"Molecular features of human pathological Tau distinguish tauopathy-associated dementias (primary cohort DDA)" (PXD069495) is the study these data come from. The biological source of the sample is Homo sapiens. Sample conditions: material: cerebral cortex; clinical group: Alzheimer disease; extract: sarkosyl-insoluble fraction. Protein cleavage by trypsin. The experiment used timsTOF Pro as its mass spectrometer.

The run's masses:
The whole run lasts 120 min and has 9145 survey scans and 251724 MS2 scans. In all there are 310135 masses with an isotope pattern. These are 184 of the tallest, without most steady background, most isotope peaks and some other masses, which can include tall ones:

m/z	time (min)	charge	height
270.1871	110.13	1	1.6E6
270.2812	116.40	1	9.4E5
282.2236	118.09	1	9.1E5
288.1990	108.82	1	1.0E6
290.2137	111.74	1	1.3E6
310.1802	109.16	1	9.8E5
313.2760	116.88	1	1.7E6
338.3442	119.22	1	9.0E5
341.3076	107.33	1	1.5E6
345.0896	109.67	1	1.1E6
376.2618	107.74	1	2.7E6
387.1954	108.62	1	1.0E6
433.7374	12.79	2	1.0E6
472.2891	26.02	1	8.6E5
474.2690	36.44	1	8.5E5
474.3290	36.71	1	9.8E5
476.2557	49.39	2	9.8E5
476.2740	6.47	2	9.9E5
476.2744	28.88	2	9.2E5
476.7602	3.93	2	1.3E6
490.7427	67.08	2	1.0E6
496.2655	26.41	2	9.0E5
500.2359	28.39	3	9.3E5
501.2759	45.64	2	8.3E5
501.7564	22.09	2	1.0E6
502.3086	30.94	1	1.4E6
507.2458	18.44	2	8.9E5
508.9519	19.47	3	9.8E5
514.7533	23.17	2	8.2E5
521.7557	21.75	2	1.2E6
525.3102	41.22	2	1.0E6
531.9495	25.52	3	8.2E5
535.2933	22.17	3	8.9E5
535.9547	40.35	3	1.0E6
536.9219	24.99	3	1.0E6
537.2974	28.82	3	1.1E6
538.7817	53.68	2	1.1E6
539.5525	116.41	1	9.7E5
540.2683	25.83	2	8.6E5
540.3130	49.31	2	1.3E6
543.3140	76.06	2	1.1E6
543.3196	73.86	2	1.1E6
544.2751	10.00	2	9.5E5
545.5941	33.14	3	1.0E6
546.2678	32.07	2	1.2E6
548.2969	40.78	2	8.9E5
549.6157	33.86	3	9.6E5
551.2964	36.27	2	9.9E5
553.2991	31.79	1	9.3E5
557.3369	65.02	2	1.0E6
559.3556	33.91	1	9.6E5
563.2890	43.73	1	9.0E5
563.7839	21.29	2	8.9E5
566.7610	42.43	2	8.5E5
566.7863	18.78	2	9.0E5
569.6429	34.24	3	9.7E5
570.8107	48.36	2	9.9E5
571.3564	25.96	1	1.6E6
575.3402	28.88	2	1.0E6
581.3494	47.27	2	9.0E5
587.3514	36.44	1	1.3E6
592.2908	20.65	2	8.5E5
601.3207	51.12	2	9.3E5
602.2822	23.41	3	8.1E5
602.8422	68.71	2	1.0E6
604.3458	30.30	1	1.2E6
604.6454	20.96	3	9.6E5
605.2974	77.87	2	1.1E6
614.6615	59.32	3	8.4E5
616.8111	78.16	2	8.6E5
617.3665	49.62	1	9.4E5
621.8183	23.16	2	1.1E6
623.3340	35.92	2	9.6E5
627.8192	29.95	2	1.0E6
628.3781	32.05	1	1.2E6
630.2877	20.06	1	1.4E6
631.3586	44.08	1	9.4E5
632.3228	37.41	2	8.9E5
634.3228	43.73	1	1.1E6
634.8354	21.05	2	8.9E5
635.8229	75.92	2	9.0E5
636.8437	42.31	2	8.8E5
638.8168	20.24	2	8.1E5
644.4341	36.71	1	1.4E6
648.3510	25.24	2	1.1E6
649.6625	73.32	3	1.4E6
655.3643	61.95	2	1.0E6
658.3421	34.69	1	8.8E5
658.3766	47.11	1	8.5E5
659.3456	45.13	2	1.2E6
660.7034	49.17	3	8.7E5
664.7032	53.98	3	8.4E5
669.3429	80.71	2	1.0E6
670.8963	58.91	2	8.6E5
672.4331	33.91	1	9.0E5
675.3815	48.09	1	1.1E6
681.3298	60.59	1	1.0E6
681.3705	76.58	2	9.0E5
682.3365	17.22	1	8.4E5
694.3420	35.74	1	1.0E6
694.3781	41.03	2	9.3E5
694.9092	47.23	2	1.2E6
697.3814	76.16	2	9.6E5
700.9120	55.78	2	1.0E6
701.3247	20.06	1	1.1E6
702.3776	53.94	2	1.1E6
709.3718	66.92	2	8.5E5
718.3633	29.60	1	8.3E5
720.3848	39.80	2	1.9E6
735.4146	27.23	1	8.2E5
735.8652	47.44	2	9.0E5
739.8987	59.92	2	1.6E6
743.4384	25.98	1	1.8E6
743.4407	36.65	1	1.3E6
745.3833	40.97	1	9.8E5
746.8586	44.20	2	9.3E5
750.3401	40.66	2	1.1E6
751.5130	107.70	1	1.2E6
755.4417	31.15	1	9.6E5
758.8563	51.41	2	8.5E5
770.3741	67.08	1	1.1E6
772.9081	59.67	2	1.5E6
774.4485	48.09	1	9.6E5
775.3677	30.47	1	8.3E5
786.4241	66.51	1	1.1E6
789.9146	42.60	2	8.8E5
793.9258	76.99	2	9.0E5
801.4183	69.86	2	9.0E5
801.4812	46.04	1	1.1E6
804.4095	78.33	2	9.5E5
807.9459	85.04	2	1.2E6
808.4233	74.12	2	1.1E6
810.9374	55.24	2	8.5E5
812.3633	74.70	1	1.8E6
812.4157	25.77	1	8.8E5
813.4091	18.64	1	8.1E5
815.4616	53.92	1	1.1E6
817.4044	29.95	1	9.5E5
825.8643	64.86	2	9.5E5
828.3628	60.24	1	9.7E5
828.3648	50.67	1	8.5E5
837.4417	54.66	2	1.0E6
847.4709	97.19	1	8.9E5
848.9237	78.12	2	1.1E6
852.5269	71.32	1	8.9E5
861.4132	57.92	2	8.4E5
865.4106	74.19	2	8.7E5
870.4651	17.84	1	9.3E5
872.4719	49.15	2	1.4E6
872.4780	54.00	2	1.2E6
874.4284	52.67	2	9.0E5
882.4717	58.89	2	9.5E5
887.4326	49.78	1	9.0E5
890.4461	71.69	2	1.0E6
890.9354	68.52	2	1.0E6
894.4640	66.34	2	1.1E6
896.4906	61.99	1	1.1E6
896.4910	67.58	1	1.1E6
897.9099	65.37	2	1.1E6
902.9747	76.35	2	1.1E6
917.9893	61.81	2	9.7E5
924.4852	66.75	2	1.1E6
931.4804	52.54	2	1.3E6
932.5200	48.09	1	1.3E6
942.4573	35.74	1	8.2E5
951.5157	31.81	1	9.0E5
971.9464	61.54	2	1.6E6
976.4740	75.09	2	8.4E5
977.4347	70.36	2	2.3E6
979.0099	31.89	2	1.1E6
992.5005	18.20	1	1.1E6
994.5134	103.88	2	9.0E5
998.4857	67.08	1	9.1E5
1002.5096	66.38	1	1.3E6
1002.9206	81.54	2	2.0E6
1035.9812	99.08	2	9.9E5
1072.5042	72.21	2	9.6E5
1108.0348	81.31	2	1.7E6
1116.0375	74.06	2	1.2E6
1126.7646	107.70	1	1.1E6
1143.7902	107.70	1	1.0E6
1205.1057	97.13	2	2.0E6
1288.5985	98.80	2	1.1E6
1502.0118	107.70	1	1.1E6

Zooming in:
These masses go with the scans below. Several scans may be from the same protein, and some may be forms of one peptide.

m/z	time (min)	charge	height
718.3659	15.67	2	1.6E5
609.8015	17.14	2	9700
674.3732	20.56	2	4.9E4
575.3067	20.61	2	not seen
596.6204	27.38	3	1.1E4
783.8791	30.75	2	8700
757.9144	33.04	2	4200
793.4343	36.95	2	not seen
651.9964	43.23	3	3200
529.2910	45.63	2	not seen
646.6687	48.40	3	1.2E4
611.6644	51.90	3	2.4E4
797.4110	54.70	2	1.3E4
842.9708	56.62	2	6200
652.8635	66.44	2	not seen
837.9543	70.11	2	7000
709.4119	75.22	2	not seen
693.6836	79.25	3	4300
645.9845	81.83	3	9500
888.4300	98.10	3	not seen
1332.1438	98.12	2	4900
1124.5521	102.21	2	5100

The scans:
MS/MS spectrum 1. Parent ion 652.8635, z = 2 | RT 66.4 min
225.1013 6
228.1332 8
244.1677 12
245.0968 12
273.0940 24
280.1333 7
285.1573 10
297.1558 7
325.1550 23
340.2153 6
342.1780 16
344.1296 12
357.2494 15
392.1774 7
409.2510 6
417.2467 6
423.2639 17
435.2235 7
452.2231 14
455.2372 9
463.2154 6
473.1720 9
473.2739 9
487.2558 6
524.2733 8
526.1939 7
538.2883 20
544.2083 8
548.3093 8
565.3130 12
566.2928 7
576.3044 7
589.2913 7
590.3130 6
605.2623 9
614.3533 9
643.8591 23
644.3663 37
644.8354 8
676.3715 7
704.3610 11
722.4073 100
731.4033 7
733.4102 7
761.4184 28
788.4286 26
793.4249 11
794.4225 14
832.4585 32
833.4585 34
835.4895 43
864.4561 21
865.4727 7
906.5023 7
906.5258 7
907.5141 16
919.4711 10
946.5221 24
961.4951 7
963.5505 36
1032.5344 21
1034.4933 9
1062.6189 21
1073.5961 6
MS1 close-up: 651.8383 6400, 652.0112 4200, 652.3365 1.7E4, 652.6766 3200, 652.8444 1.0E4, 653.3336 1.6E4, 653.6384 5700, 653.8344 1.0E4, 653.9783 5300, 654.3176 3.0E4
Peak annotations:
  225.1013 b2-H2O
  228.1332 internal-VQ
  325.1550 b3-NH3
  342.1780 b3
  409.2510 y7-H2O++
  423.2639 y3
  452.2231 b4-H2O
  463.2154 internal-ALDY
  473.2739 y8-H2O++
  538.2883 y4
  565.3130 b5-H2O
  566.2928 b5-NH3
  643.8591 p-H2O++
  722.4073 y6
  835.4895 y7
  864.4561 b8-H2O
  946.5221 y8-NH3
  963.5505 y8
  1062.6189 y9
Top hit: QNVQIALDYLK
Probability: 99%
Next best: none in contention

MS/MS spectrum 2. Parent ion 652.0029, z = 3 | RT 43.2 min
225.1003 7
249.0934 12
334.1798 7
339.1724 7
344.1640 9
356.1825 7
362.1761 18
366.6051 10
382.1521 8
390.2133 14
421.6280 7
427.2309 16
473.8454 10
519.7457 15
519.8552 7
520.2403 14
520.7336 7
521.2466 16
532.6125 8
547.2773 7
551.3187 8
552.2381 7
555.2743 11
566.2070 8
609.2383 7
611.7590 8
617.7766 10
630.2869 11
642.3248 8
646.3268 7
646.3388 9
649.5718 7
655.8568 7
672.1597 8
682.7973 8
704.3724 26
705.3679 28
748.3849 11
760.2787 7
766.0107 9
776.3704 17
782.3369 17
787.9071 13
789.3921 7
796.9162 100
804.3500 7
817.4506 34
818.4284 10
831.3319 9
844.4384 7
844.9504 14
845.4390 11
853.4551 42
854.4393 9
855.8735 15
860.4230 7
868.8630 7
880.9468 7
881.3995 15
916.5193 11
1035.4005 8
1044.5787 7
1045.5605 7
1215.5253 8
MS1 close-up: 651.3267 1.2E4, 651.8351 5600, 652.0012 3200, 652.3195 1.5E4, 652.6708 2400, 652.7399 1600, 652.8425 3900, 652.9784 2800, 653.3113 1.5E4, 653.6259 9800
Peak annotations:
  249.0934 b2
  334.1798 a3
  344.1640 b3-H2O
  362.1761 b3
  390.2133 y3
  519.7457 b9++
  646.3268 p-NH3+++
  646.3388 y11-H2O++
  704.3724 y6
  748.3849 y13++
  782.3369 b7
  787.9071 y14-H2O++
  796.9162 y14++
  817.4506 y7
  844.4384 y15-H2O++
  844.9504 y15-NH3++
  853.4551 y15++
  916.5193 y8
  1044.5787 y9
Top hit: TM[+15.9949]LPGEHQQVLSNLQSR
Probability: 99%
Next best: none in contention

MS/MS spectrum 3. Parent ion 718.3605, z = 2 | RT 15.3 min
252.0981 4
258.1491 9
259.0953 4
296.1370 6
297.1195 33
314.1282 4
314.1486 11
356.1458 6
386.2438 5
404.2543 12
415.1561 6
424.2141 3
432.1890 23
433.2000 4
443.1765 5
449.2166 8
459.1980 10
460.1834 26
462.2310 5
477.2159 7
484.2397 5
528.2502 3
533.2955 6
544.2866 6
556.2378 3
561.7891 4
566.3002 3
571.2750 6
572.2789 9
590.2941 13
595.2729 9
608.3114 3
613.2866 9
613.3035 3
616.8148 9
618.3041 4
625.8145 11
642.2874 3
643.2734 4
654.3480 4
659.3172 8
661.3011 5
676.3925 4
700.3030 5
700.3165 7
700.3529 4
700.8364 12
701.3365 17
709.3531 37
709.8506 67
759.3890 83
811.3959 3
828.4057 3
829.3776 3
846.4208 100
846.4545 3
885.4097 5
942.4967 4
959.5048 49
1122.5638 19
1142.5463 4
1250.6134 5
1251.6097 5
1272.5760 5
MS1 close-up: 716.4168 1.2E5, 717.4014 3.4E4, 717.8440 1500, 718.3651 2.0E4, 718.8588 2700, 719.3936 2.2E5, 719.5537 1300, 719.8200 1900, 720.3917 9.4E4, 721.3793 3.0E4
Peak annotations:
  258.1491 y2-H2O
  296.1370 b3-H2O
  297.1195 b3-NH3
  314.1486 b3
  356.1458 internal-PEE
  386.2438 y3-H2O
  404.2543 y3
  443.1765 internal-SPEE
  449.2166 a4
  459.1980 b4-H2O
  460.1834 b4-NH3
  477.2159 b4
  484.2397 internal-PEEK
  533.2955 y4
  561.7891 y9++
  572.2789 b5-H2O
  590.2941 b5
  613.2866 internal-PEEKE
  616.8148 y10-H2O++
  625.8145 y10++
  659.3172 b6-H2O
  709.3531 p-H2O++
  709.8506 p-NH3++
  759.3890 y6
  828.4057 y7-H2O
  829.3776 y7-NH3
  846.4208 y7
  885.4097 b8-H2O
  959.5048 y8
  1122.5638 y9
  1142.5463 b10-H2O
  1250.6134 y10
  1251.6097 y10 13C
  1272.5760 b11-NH3
Top hit: QGQYLSPEEKEK
Probability: 99%
Next best: none in contention

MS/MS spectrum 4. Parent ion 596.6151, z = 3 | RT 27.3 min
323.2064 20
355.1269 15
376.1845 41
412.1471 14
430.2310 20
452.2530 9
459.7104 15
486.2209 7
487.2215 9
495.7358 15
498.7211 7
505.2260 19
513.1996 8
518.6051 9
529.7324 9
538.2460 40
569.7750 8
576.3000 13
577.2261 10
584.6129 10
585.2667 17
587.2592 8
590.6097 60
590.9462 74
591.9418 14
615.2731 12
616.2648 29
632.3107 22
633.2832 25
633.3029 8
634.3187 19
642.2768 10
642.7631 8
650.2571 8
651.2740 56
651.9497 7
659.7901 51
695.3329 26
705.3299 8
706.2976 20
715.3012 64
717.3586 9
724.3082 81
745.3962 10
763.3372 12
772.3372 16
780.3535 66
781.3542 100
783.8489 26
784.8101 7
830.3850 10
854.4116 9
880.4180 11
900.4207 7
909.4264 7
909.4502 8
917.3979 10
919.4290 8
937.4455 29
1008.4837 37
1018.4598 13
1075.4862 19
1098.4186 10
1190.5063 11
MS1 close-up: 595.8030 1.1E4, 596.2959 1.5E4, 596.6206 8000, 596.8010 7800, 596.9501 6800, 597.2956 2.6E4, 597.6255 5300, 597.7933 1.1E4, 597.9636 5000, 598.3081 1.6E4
Peak annotations:
  323.2064 b3-H2O
  376.1845 y4
  452.2530 b4-H2O
  486.2209 internal-IEQN[+0.9840]
  487.2215 y5-H2O
  495.7358 b9-H2O++
  505.2260 y5
  529.7324 y10-NH3++
  538.2460 y10++
  590.6097 p-H2O+++
  590.9462 p-NH3+++
  615.2731 y6-H2O
  616.2648 y6-NH3
  633.2832 y6
  633.3029 b11-H2O++
  651.2740 y12-NH3++
  659.7901 y12++
  695.3329 b6-H2O
  715.3012 y13-H2O++
  724.3082 y13++
  763.3372 y7-NH3
  772.3372 y14-NH3++
  780.3535 y7
  783.8489 b14-H2O++
  830.3850 y15++
  917.3979 y8
  1008.4837 b9
  1018.4598 y9
  1075.4862 y10
  1190.5063 y11
Top hit: QVIEQN[+0.9840]GTHFQEGDGK
Probability: 98%
Next best: none in contention

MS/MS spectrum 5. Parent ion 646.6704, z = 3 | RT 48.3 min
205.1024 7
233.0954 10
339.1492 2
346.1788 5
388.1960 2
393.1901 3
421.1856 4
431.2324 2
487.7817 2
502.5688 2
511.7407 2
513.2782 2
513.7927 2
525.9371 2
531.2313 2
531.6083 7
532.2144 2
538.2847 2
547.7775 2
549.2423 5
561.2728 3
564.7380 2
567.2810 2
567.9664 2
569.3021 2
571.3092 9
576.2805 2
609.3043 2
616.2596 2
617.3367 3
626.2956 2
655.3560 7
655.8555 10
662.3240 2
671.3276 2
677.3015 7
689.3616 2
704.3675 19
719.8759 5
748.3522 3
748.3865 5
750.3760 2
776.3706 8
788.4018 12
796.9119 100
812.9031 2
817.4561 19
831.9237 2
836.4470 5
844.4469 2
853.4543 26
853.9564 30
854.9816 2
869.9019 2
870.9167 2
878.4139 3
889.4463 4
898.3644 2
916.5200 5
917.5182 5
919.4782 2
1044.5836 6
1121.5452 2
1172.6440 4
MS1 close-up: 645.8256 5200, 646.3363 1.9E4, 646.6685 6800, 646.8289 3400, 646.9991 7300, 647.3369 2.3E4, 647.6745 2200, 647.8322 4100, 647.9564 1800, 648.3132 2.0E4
Compared with scan 2, the neutral mass is about 16.00 Da lighter. Shared peaks include that scan's y6, y7, y8, y9, y13++, y14++ and y15++. Moved by the same mass, divided by the ion's charge: scan 2's b2 to 233.0954, b3 to 346.1788, b9++ to 511.7407.
Peak annotations:
  205.1024 a2
  233.0954 b2
  346.1788 b3
  421.1856 internal-PGEH
  511.7407 b9++
  513.7927 y9-H2O++
  531.6083 y14+++
  549.2423 internal-PGEHQ
  561.2728 b10++
  569.3021 y15+++
  609.3043 b11-NH3++
  617.3367 y5
  655.3560 y11++
  655.8555 y11++ 13C
  677.3015 internal-PGEHQQ
  704.3675 y6
  719.8759 y12++
  748.3522 b7-H2O
  748.3865 y13++
  788.4018 y14-NH3++
  796.9119 y14++
  817.4561 y7
  844.4469 y15-H2O++
  853.4543 y15++
  853.9564 y15++ 13C
  916.5200 y8
  917.5182 y8 13C
  1044.5836 y9
  1121.5452 b10
  1172.6440 y10
Top hit: TMLPGEHQQVLSNLQSR
Probability: 99%
Next best: none in contention

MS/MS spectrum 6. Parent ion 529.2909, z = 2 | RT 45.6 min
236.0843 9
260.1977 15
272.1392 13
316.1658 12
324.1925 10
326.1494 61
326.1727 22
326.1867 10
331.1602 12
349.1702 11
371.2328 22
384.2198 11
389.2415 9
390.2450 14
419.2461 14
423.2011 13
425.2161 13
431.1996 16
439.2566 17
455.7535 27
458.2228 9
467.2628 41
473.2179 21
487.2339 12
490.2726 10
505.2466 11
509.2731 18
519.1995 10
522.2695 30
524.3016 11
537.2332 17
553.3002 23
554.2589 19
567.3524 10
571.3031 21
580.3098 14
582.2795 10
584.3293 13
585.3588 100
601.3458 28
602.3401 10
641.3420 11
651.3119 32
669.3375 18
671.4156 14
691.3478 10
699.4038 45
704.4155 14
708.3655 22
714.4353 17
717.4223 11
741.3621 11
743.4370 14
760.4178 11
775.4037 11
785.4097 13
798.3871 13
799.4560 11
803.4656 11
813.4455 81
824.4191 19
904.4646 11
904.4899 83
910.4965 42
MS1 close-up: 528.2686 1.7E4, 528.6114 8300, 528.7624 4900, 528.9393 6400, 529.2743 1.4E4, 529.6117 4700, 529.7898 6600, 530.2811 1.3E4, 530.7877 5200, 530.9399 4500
Peak annotations:
  260.1977 y2
  326.1494 internal-PNN
  326.1727 internal-PVE
  371.2328 y3-H2O
  389.2415 y3
  423.2011 internal-PNNP
  425.2161 internal-NNPV
  439.2566 internal-PVEL
  455.7535 y8++
  473.2179 b4
  522.2695 internal-PNNPV
  567.3524 y5-H2O
  585.3588 y5
  641.3420 a6
  651.3119 internal-PNNPVE
  669.3375 b6
  699.4038 y6
  798.3871 b7
  813.4455 y7
  910.4965 y8
Top hit: FPNNPVELK
Probability: 99%
Next best: none in contention

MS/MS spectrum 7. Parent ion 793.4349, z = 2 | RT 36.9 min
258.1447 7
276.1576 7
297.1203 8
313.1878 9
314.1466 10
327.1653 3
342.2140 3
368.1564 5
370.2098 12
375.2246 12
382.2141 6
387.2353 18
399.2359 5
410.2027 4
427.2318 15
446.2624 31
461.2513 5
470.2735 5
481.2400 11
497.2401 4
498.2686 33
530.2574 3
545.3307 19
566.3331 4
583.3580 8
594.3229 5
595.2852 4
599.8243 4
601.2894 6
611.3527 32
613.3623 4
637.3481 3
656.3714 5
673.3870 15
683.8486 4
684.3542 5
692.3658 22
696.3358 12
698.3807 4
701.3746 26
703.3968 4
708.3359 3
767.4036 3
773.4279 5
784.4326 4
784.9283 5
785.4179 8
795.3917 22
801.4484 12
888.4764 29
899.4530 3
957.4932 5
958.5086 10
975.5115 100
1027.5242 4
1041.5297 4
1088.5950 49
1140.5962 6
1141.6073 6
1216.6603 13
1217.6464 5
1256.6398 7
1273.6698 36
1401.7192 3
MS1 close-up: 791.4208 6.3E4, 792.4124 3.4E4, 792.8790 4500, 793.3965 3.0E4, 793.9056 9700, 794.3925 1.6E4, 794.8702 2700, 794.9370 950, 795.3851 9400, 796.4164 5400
Peak annotations:
  258.1447 y2-H2O
  276.1576 y2
  313.1878 b3
  314.1466 internal-QGQ
  342.2140 a4
  370.2098 b4
  375.2246 y3
  427.2318 internal-LQGQ
  446.2624 y4
  470.2735 a5
  481.2400 b5-NH3
  498.2686 b5
  545.3307 y5
  583.3580 a6
  594.3229 b6-NH3
  599.8243 y11-H2O++
  611.3527 b6
  637.3481 y12++
  656.3714 y6-NH3
  673.3870 y6
  692.3658 y13-H2O++
  698.3807 b7
  701.3746 y13++
  767.4036 b8-H2O
  784.4326 p-H2O++
  784.9283 p-NH3++
  785.4179 b8
  801.4484 y7
  888.4764 y8
  957.4932 y9-H2O
  975.5115 y9
  1041.5297 b10
  1088.5950 y10
  1140.5962 b11
  1141.6073 b11 13C
  1216.6603 y11
  1256.6398 y12-NH3
  1273.6698 y12
  1401.7192 y13
Top hit: ALQGQISSQQVAVEK
Probability: 99%
Next best: none in contention

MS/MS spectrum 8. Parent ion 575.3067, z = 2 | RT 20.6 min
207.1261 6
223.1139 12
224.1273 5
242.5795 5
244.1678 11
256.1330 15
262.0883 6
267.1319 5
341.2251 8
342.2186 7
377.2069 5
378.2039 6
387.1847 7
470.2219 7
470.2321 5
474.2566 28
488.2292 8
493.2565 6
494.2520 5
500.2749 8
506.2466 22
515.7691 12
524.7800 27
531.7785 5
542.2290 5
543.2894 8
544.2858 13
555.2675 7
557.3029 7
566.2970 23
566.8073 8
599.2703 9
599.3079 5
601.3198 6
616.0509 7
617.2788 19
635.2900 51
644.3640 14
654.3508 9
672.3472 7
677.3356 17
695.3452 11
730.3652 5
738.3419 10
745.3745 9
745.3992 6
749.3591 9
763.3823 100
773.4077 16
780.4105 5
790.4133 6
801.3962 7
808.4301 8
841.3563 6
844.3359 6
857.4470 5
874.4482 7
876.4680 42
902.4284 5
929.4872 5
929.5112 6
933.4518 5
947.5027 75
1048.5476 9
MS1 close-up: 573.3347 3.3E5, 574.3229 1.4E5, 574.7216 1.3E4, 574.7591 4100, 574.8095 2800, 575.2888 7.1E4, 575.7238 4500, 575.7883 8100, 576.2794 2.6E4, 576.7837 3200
Peak annotations:
  256.1330 b3-H2O
  377.2069 y3
  378.2039 b7-H2O++
  387.1847 internal-KEE
  474.2566 y8++
  488.2292 y4-H2O
  500.2749 internal-IKEE
  506.2466 y4
  515.7691 y9-H2O++
  524.7800 y9++
  566.2970 p-H2O++
  617.2788 y5-H2O
  635.2900 y5
  644.3640 b6
  745.3745 y6-H2O
  763.3823 y6
  773.4077 b7
  874.4482 b8
  876.4680 y7
  929.4872 y8-H2O
  947.5027 y8
  1048.5476 y9
Top hit: TTAIKEETEK
Probability: 99%
Next best: none in contention

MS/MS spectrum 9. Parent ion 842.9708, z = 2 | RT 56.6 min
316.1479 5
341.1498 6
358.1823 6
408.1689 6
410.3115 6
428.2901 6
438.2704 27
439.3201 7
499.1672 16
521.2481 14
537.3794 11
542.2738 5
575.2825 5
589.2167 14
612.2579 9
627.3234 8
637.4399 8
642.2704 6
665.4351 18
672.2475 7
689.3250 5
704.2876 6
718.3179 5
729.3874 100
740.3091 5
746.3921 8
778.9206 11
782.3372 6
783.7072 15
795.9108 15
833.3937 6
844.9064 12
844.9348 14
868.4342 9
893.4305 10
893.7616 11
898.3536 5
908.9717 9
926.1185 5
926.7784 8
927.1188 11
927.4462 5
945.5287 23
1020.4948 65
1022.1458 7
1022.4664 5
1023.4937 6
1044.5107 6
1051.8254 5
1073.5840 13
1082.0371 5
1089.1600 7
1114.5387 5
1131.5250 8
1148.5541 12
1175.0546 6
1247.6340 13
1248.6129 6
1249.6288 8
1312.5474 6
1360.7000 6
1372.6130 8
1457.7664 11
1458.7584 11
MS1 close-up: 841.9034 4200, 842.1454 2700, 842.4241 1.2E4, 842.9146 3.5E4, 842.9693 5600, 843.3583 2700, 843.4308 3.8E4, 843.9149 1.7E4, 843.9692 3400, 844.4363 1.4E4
Peak annotations:
  438.2704 internal-PIVQ
  537.3794 b5
  637.4399 a6
  665.4351 b6
  729.3874 y14++
  778.9206 y15++
  1020.4948 y10
  1131.5250 y11-NH3
  1148.5541 y11
  1247.6340 y12
  1360.7000 y13
  1457.7664 y14
  1458.7584 y14 13C
Top hit: KVPIVQPSFGAEDLGK
Probability: 90%
Next best: none in contention

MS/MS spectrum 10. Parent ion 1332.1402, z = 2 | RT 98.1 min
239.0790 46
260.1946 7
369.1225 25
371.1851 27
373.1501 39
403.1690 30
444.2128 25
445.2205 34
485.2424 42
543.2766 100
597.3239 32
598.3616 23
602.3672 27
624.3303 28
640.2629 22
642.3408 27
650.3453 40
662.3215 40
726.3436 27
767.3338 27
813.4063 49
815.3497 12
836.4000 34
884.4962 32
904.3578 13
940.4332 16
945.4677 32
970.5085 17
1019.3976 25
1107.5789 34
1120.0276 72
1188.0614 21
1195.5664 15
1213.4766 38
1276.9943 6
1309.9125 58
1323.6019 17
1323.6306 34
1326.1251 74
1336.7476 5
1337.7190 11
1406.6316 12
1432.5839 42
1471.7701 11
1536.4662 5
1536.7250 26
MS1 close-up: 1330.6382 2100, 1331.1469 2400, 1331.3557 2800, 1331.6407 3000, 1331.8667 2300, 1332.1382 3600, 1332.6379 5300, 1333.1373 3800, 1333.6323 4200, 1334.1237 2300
Peak annotations:
  444.2128 b4
  543.2766 b5
  624.3303 b6-H2O
  642.3408 b6
  813.4063 y7
  1323.6306 p-NH3++
Top hit: SELNVVLQNMNQVYSMSSTYIDK
Probability: 60%
Next best: another sequence or form (40%)

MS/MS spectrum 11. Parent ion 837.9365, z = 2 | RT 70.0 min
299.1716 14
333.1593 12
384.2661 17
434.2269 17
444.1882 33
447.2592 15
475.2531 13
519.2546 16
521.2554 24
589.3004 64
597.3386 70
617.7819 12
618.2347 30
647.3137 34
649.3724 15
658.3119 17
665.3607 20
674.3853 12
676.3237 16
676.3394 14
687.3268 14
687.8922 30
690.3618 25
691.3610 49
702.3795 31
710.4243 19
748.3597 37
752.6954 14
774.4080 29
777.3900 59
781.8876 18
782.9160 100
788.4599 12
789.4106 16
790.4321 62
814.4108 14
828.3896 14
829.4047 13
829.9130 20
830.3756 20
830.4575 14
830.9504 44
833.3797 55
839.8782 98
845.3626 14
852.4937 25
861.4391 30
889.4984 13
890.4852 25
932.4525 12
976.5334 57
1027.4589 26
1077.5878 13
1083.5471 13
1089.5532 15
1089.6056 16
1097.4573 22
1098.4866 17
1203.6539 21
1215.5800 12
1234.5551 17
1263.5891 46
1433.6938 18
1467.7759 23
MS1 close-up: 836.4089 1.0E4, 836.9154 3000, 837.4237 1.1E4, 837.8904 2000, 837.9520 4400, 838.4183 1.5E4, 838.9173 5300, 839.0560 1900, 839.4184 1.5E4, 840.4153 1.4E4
Peak annotations:
  299.1716 b3
  519.2546 y4
  647.3137 y5
  748.3597 y6
  814.4108 b7
  829.4047 p-NH3++
  829.9130 p-NH3++ 13C
  861.4391 y7
  1089.5532 y9
  1263.5891 y10
  1433.6938 y12
Top hit: LQGIC[+71.0371]DLLTQTENR
Probability: 90%
Next best: none in contention

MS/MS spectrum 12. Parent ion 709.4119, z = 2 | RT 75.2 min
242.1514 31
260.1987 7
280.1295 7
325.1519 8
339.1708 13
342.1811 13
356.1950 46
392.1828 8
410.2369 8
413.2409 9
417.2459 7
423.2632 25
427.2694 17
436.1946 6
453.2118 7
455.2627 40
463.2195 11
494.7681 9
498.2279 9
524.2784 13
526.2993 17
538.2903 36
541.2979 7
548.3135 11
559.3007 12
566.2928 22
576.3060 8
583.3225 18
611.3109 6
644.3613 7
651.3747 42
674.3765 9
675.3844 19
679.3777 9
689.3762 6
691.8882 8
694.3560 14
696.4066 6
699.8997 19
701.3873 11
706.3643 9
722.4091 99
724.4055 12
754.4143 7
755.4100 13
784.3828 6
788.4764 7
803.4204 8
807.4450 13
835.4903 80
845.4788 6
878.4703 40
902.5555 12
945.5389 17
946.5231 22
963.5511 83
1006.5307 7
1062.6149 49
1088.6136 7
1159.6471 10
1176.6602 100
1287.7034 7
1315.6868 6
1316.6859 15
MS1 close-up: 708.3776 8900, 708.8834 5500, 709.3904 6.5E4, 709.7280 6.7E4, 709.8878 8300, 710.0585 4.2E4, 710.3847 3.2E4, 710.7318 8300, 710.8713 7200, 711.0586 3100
Compared with scan 1, the neutral mass is about 113.10 Da heavier. Shared peaks include that scan's y3, y4, y6, y7, y8 and y9. Moved by the same mass: scan 1's b3 to 455.2627 (b4 here).
Peak annotations:
  242.1514 b2
  260.1987 y2
  339.1708 b3-NH3
  342.1811 internal-QNV
  356.1950 b3
  392.1828 internal-LDY
  413.2409 internal-IALD
  423.2632 y3
  427.2694 a4
  455.2627 b4
  463.2195 internal-ALDY
  538.2903 y4
  566.2928 b5-NH3
  583.3225 b5
  644.3613 y11-NH3++
  651.3747 y5
  679.3777 b6-NH3
  696.4066 b6
  722.4091 y6
  835.4903 y7
  945.5389 y8-H2O
  946.5231 y8-NH3
  963.5511 y8
  1062.6149 y9
  1159.6471 y10-NH3
  1176.6602 y10
  1287.7034 y11-NH3
Top hit: LQNVQIALDYLK
Probability: 99%
Next best: none in contention

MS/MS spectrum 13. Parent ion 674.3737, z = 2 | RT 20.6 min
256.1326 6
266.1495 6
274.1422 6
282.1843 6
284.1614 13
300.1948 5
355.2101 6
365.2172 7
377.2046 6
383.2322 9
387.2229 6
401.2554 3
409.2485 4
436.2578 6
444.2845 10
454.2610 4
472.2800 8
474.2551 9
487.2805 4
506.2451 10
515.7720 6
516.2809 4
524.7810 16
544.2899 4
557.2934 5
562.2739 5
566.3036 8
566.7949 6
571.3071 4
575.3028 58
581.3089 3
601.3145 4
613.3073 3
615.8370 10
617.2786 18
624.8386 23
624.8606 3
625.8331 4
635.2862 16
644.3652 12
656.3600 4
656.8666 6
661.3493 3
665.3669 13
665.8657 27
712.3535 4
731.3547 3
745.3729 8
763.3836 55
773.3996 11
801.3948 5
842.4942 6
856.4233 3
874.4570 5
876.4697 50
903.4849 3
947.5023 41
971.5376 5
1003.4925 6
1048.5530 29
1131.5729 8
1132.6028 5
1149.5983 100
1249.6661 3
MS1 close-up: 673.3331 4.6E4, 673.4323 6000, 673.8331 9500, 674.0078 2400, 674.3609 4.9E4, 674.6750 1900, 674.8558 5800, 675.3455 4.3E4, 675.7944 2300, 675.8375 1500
Compared with scan 8, this peptide measures about 198.13 Da heavier. The peaks in common include that scan's y4, y5, y6, y7, y8, y8++, y9 and y9++. Shifted by that mass: scan 8's b6 to 842.4942 (b8 here), b7 to 971.5376 (b9 here).
Peak annotations:
  282.1843 b3-H2O
  300.1948 b3
  377.2046 y3
  383.2322 b4-H2O
  387.2229 internal-TTAI
  444.2845 a5
  454.2610 b5-H2O
  472.2800 b5
  474.2551 y8++
  506.2451 y4
  515.7720 y9-H2O++
  524.7810 y9++
  566.3036 y10-H2O++
  566.7949 y10-NH3++
  575.3028 y10++
  601.3145 b11++
  615.8370 y11-H2O++
  617.2786 y5-H2O
  624.8386 y11++
  635.2862 y5
  665.3669 p-H2O++
  665.8657 p-NH3++
  745.3729 y6-H2O
  763.3836 y6
  842.4942 b8
  876.4697 y7
  947.5023 y8
  971.5376 b9
  1048.5530 y9
  1131.5729 y10-H2O
  1149.5983 y10
Top hit: VVTTAIKEETEK
Probability: 99%
Next best: none in contention

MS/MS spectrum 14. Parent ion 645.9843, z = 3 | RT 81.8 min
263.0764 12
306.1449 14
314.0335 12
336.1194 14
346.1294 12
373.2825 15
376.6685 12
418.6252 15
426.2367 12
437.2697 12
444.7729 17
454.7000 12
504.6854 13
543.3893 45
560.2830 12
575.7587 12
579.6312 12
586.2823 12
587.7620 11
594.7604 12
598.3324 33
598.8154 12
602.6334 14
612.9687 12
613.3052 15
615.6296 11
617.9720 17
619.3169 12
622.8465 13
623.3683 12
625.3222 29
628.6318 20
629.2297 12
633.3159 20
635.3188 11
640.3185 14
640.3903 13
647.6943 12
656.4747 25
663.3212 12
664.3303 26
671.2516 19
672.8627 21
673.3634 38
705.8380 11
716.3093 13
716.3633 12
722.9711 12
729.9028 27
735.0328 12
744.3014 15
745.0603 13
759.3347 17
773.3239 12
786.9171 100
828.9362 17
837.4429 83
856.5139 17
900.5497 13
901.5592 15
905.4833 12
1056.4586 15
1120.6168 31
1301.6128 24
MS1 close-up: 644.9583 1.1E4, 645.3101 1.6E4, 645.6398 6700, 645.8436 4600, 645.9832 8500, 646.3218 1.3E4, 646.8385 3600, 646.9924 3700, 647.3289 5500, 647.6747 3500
Peak annotations:
  336.1194 a3
  373.2825 y3
  543.3893 y5
  640.3185 p-NH3+++
  656.4747 y6
  672.8627 y12++
  773.3239 b14-H2O++
  786.9171 y14++
  828.9362 y15-NH3++
  837.4429 y15++
  900.5497 y8
  1120.6168 y10
Top hit: DM[+15.9949]TDISHGYEDLGLLLK
Probability: 99%
Next best: none in contention

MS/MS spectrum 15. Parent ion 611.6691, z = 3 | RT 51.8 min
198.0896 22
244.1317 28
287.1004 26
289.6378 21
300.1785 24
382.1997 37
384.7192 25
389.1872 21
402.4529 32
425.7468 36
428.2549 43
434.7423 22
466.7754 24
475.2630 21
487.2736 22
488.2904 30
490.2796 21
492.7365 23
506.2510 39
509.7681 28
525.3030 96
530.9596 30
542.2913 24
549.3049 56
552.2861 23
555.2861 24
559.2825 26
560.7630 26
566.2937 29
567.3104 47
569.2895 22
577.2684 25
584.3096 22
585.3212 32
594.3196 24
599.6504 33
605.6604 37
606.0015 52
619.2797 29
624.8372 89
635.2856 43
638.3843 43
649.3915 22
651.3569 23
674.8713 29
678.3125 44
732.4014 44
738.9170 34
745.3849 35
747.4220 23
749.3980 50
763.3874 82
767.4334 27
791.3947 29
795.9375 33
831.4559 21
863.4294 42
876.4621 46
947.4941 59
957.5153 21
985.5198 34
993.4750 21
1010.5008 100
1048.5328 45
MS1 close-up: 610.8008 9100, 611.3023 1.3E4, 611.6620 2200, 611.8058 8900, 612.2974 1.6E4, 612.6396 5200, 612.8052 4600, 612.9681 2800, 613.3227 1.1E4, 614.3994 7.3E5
Relative to scan 13, the neutral mass is about 485.25 Da heavier. Shared peaks include scan 13's y4, y5, y6, y7, y8, y9 and y11++. Shifted by that mass: that scan's b5 to 957.5153 (b9 here).
Peak annotations:
  382.1997 y6++
  434.7423 b8-H2O++
  506.2510 y4
  530.9596 y14+++
  566.2937 y10-H2O++
  567.3104 b5-H2O
  585.3212 b5
  605.6604 p-H2O+++
  606.0015 p-NH3+++
  624.8372 y11++
  635.2856 y5
  745.3849 y6-H2O
  763.3874 y6
  767.4334 b7-H2O
  795.9375 y14++
  876.4621 y7
  947.4941 y8
  957.5153 b9
  1048.5328 y9
Top hit: ELDKVVTTAIKEETEK
Probability: 99%
Next best: none in contention

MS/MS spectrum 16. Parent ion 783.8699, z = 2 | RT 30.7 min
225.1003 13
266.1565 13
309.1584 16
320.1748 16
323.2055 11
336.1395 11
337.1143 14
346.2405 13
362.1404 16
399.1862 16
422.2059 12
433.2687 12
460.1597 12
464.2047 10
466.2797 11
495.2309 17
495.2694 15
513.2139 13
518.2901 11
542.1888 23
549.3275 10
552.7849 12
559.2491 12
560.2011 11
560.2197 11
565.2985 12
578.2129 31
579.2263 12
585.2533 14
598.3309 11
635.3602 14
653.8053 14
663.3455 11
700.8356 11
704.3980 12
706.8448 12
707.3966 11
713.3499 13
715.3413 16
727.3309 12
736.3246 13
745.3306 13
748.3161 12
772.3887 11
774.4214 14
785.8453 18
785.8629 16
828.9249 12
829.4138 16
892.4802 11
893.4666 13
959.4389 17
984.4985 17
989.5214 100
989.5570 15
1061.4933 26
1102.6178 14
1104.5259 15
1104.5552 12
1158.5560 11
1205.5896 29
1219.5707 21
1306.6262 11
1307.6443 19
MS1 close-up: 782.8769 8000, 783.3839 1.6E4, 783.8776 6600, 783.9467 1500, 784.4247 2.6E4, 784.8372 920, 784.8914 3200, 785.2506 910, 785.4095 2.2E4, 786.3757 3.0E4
Peak annotations:
  362.1404 b3
  495.2694 y10++
  552.7849 y11++
  560.2011 b5-H2O
  578.2129 b5
  704.3980 y7
  892.4802 y9
  989.5214 y10
  1104.5552 y11
  1205.5896 y12
  1306.6262 y13
Top hit: METTDPSTASSLQAK
Probability: 90%
Next best: none in contention

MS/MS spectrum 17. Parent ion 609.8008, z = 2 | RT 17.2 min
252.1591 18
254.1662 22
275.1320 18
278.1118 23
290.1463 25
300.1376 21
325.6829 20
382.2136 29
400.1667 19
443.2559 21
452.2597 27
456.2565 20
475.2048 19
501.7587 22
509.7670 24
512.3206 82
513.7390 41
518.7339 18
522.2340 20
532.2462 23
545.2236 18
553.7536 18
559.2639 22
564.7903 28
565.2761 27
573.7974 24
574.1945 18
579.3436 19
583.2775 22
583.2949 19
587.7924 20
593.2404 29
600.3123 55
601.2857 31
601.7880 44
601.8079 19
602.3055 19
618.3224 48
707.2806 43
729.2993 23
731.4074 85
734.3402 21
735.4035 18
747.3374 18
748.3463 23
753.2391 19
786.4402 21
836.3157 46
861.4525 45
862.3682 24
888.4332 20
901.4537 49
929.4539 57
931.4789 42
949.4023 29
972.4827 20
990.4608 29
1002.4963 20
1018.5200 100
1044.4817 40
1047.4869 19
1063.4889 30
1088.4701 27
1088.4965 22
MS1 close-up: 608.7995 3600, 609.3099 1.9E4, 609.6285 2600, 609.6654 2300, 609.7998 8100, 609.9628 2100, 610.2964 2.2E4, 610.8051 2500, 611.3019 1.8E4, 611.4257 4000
Peak annotations:
  290.1463 y2
  475.2048 y7++
  512.3206 b4
  513.7390 b8-H2O++
  593.2404 y4
  601.2857 p-NH3++
  601.7880 p-NH3++ 13C
  707.2806 y5
  836.3157 y6
  901.4537 a7
  929.4539 b7
  949.4023 y7
  1044.4817 b8
Top hit: LRLENC[+71.0371]EDR
Probability: 98%
Next best: none in contention

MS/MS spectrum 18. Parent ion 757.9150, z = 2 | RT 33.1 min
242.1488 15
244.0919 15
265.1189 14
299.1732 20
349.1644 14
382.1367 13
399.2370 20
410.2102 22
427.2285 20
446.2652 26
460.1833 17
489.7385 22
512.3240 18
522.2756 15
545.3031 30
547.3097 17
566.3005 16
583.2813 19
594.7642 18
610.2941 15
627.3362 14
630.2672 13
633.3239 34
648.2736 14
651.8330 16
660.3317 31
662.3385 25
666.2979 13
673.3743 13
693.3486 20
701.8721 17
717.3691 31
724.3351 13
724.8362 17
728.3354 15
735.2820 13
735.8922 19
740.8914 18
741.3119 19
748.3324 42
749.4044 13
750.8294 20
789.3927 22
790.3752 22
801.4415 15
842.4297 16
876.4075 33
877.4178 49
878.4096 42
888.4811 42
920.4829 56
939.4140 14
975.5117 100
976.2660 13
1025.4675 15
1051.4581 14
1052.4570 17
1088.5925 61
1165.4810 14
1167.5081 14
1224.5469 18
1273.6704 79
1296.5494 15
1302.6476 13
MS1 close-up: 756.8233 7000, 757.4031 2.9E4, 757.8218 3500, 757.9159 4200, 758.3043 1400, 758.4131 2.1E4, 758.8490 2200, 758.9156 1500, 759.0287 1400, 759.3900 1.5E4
Relative to scan 7, this peptide measures about 71.04 Da lighter. Recurring here: scan 7's y4, y7, y8, y9, y10 and y12. Moved by the same mass: scan 7's b3 to 242.1488 (b2 here), b4 to 299.1732 (b3 here), b5 to 427.2285 (b4 here), b7 to 627.3362 (b6 here).
Peak annotations:
  242.1488 b2
  299.1732 b3
  399.2370 a4
  410.2102 b4-NH3
  427.2285 b4
  446.2652 y4
  627.3362 b6
  749.4044 p-NH3++
  801.4415 y7
  842.4297 b8
  888.4811 y8
  975.5117 y9
  1088.5925 y10
  1273.6704 y12
Top hit: LQGQISSQQVAVEK
Probability: 99%
Next best: none in contention

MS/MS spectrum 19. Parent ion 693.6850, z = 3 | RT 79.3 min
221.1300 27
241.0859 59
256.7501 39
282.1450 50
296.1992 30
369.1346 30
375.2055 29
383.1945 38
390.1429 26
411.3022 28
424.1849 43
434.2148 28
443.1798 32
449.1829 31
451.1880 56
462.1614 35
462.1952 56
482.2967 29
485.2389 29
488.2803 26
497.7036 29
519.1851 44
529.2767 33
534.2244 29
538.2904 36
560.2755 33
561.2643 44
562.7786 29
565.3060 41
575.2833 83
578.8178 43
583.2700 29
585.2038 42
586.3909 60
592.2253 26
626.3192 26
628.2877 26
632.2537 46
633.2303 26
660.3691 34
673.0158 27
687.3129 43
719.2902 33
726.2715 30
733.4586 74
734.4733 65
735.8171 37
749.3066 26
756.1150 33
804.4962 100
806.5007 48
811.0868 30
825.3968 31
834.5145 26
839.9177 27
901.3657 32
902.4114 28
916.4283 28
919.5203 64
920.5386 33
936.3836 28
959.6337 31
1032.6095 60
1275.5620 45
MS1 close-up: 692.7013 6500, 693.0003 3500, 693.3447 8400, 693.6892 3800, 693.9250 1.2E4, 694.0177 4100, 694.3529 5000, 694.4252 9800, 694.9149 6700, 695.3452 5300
Peak annotations:
  282.1450 b3-H2O
  383.1945 b4-H2O
  390.1429 internal-SC[+71.0371]Q
  462.1952 internal-DAFQ
  519.1851 internal-SC[+71.0371]QE
  586.3909 y5
  733.4586 y6
  804.4962 y7
  839.9177 y14++
  901.3657 b8-H2O
  919.5203 y8
  1032.6095 y9
  1275.5620 b11
Top hit: EAVTSC[+71.0371]QEQLDAFQVLVK
Probability: 90%
Next best: none in contention

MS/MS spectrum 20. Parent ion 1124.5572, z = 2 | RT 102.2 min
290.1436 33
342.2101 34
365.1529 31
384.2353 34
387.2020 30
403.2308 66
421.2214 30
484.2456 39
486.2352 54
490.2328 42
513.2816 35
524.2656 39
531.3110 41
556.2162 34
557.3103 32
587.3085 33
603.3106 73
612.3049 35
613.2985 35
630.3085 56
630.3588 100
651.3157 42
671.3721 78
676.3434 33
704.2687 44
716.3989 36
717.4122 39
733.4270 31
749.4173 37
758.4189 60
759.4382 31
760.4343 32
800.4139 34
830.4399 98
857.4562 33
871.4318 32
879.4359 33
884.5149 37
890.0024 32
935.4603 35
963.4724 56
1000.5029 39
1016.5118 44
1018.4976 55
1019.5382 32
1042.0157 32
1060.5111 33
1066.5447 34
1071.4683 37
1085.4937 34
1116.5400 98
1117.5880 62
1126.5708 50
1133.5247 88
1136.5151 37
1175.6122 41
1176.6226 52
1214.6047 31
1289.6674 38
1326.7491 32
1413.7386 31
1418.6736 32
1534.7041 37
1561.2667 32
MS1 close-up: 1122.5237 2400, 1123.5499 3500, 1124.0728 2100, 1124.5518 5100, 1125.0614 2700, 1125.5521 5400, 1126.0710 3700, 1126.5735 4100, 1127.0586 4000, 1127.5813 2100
Peak annotations:
  290.1436 y2
  403.2308 y3
  490.2328 b4
  513.2816 y4-H2O
  603.3106 b5
  630.3588 y5
  716.3989 b6
  758.4189 y6
  830.4399 b7
  871.4318 y7-H2O
  1000.5029 y8-H2O
  1016.5118 b8
  1018.4976 y8
  1042.0157 y17-H2O++
  1133.5247 y9
  1214.6047 y10-H2O
  1418.6736 y11
Top hit: FVQDLLNWVDEMQVQLDR
Probability: 99%
Next best: none in contention

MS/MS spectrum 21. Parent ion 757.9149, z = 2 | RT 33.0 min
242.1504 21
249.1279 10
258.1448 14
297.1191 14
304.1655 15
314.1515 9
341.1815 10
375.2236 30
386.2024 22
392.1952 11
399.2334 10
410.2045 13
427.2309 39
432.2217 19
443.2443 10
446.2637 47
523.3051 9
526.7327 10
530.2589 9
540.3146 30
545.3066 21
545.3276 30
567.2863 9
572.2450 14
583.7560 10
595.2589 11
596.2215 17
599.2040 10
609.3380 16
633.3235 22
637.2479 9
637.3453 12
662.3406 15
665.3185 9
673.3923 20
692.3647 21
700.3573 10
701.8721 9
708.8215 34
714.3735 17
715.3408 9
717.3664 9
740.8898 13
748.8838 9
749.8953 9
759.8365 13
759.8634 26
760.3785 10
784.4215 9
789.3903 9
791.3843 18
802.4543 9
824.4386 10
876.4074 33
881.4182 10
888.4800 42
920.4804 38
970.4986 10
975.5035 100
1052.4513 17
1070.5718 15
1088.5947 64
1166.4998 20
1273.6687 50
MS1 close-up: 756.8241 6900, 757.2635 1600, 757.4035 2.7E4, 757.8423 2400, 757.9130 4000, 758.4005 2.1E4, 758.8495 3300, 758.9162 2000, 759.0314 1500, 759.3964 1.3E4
Same precursor as scan 18 and at about the same time. Recurring here: scan 18's b2, b4, y4, y8, y9, y10 and y12.
Peak annotations:
  242.1504 b2
  258.1448 y2-H2O
  375.2236 y3
  386.2024 internal-GQIS
  399.2334 a4
  410.2045 b4-NH3
  427.2309 b4
  446.2637 y4
  540.3146 b5
  545.3276 y5
  609.3380 b6-H2O
  637.3453 y12++
  673.3923 y6
  692.3647 y13-H2O++
  714.3735 b7
  784.4215 y7-NH3
  824.4386 b8-H2O
  888.4800 y8
  970.4986 b9
  975.5035 y9
  1070.5718 y10-H2O
  1088.5947 y10
  1273.6687 y12
Top hit: LQGQISSQQVAVEK
Probability: 99%
Next best: none in contention

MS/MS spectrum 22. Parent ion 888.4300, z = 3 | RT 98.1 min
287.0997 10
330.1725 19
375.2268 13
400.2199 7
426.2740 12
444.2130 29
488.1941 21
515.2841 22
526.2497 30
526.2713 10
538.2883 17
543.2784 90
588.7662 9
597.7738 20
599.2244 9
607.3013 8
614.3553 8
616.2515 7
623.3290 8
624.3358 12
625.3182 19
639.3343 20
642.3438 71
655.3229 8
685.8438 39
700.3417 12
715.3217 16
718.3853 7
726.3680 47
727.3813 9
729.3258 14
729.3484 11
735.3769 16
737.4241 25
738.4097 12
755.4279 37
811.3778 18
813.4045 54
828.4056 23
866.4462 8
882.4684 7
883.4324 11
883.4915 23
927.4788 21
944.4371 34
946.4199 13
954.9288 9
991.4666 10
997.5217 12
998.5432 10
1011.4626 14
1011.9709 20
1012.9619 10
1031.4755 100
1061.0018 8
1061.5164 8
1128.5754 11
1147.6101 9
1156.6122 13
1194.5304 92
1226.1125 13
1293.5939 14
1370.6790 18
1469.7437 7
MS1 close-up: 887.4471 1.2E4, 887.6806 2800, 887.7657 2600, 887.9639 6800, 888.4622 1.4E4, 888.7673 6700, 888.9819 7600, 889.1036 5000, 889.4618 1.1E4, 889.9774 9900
Peak annotations:
  330.1725 b3
  375.2268 y3
  426.2740 internal-LNVV
  444.2130 b4
  488.1941 internal-QNMN
  515.2841 a5
  526.2497 b5-NH3
  538.2883 y4
  543.2784 b5
  588.7662 y10-H2O++
  597.7738 y10++
  614.3553 a6
  624.3358 b6-H2O
  625.3182 b6-NH3
  639.3343 y5
  642.3438 b6
  726.3680 y6
  737.4241 b7-H2O
  738.4097 b7-NH3
  755.4279 b7
  813.4045 y7
  866.4462 b8-NH3
  883.4915 b8
  944.4371 y8
  946.4199 y16-NH3++
  954.9288 y16++
  997.5217 b9
  1011.4626 y17++
  1011.9709 y17++ 13C
  1031.4755 y9
  1061.0018 y18++
  1128.5754 b10
  1194.5304 y10
  1293.5939 y11
  1370.6790 b12
  1469.7437 b13
Top hit: SELNVVLQNMNQVYSMSSTYIDK
Probability: 99%
Next best: none in contention

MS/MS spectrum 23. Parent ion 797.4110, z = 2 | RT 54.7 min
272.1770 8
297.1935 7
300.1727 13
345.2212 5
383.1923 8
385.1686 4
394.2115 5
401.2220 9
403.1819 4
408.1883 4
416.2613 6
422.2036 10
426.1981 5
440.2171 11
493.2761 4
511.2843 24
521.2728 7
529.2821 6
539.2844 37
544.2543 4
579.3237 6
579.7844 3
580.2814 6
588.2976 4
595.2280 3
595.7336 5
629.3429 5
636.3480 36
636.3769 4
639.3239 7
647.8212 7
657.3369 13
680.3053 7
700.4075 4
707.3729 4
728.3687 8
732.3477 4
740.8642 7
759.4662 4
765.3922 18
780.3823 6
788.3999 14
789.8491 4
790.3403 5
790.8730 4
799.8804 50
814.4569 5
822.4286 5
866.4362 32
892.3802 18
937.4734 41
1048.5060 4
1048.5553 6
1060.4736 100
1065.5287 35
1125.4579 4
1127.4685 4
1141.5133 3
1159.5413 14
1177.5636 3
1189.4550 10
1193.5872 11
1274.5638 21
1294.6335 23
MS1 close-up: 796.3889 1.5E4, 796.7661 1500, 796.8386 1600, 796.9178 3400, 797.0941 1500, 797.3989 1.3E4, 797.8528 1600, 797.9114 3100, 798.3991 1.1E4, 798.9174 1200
Peak annotations:
  272.1770 a2
  300.1727 b2
  345.2212 y3
  383.1923 y7++
  401.2220 b3
  416.2613 y4
  529.2821 b4
  544.2543 internal-WTQQ
  579.3237 y5
  588.2976 y11-H2O++
  629.3429 a5
  636.3480 y6
  639.3239 b5-H2O
  647.8212 y12++
  657.3369 b5
  728.3687 b6
  732.3477 y13-NH3++
  740.8642 y13++
  765.3922 y7
  788.3999 p-H2O++
  866.4362 y8
  937.4734 y9
  1048.5060 y10-NH3
  1065.5287 y10
  1193.5872 y11
  1294.6335 y12
Top hit: LWTQQATEGYAGIR
Probability: 99%
Next best: none in contention

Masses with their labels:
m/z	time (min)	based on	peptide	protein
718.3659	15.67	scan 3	QGQYLSPEEKEK	DST
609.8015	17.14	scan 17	LRLENC[+71.0371]EDR	DST
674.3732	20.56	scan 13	VVTTAIKEETEK	DST
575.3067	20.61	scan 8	TTAIKEETEK	DST
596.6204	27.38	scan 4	QVIEQN[+0.9840]GTHFQEGDGK	DST
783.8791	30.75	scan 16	METTDPSTASSLQAK	DST
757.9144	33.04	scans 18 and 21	LQGQISSQQVAVEK	DST
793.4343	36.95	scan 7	ALQGQISSQQVAVEK	DST
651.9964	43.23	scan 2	TM[+15.9949]LPGEHQQVLSNLQSR	DST
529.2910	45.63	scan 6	FPNNPVELK	DST
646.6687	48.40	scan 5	TMLPGEHQQVLSNLQSR	DST
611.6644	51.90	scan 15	ELDKVVTTAIKEETEK	DST
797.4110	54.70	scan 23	LWTQQATEGYAGIR	DST
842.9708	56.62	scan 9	KVPIVQPSFGAEDLGK	DST
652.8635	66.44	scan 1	QNVQIALDYLK	DST
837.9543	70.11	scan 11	LQGIC[+71.0371]DLLTQTENR	DST
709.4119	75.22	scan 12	LQNVQIALDYLK	DST
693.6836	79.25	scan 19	EAVTSC[+71.0371]QEQLDAFQVLVK	DST
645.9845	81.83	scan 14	DM[+15.9949]TDISHGYEDLGLLLK	DST
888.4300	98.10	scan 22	SELNVVLQNMNQVYSMSSTYIDK	DST
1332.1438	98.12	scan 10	SELNVVLQNMNQVYSMSSTYIDK (uncertain)	DST, if the peptide is right
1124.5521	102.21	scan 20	FVQDLLNWVDEMQVQLDR	DST

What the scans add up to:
- Scans 1, 2, 3, 4, 5, 6, 7, 8, 9, 11, 12, 13, 14, 15, 16, 17, 18, 19, 20, 21, 22 and 23: 20 peptides of Dystonin (DST, Q03001). These scans cover residues 93-104, 159-172, 299-307, 607-624, 999-1015, 1077-1085, 1148-1170, 3649-3662, 3750-3765, 3802-3817, 3881-3892, 4091-4105, 4225-4239, 4365-4382, 4394-4409 and 4486-4502 of its 7570 residues. Scan 10 may belong here too.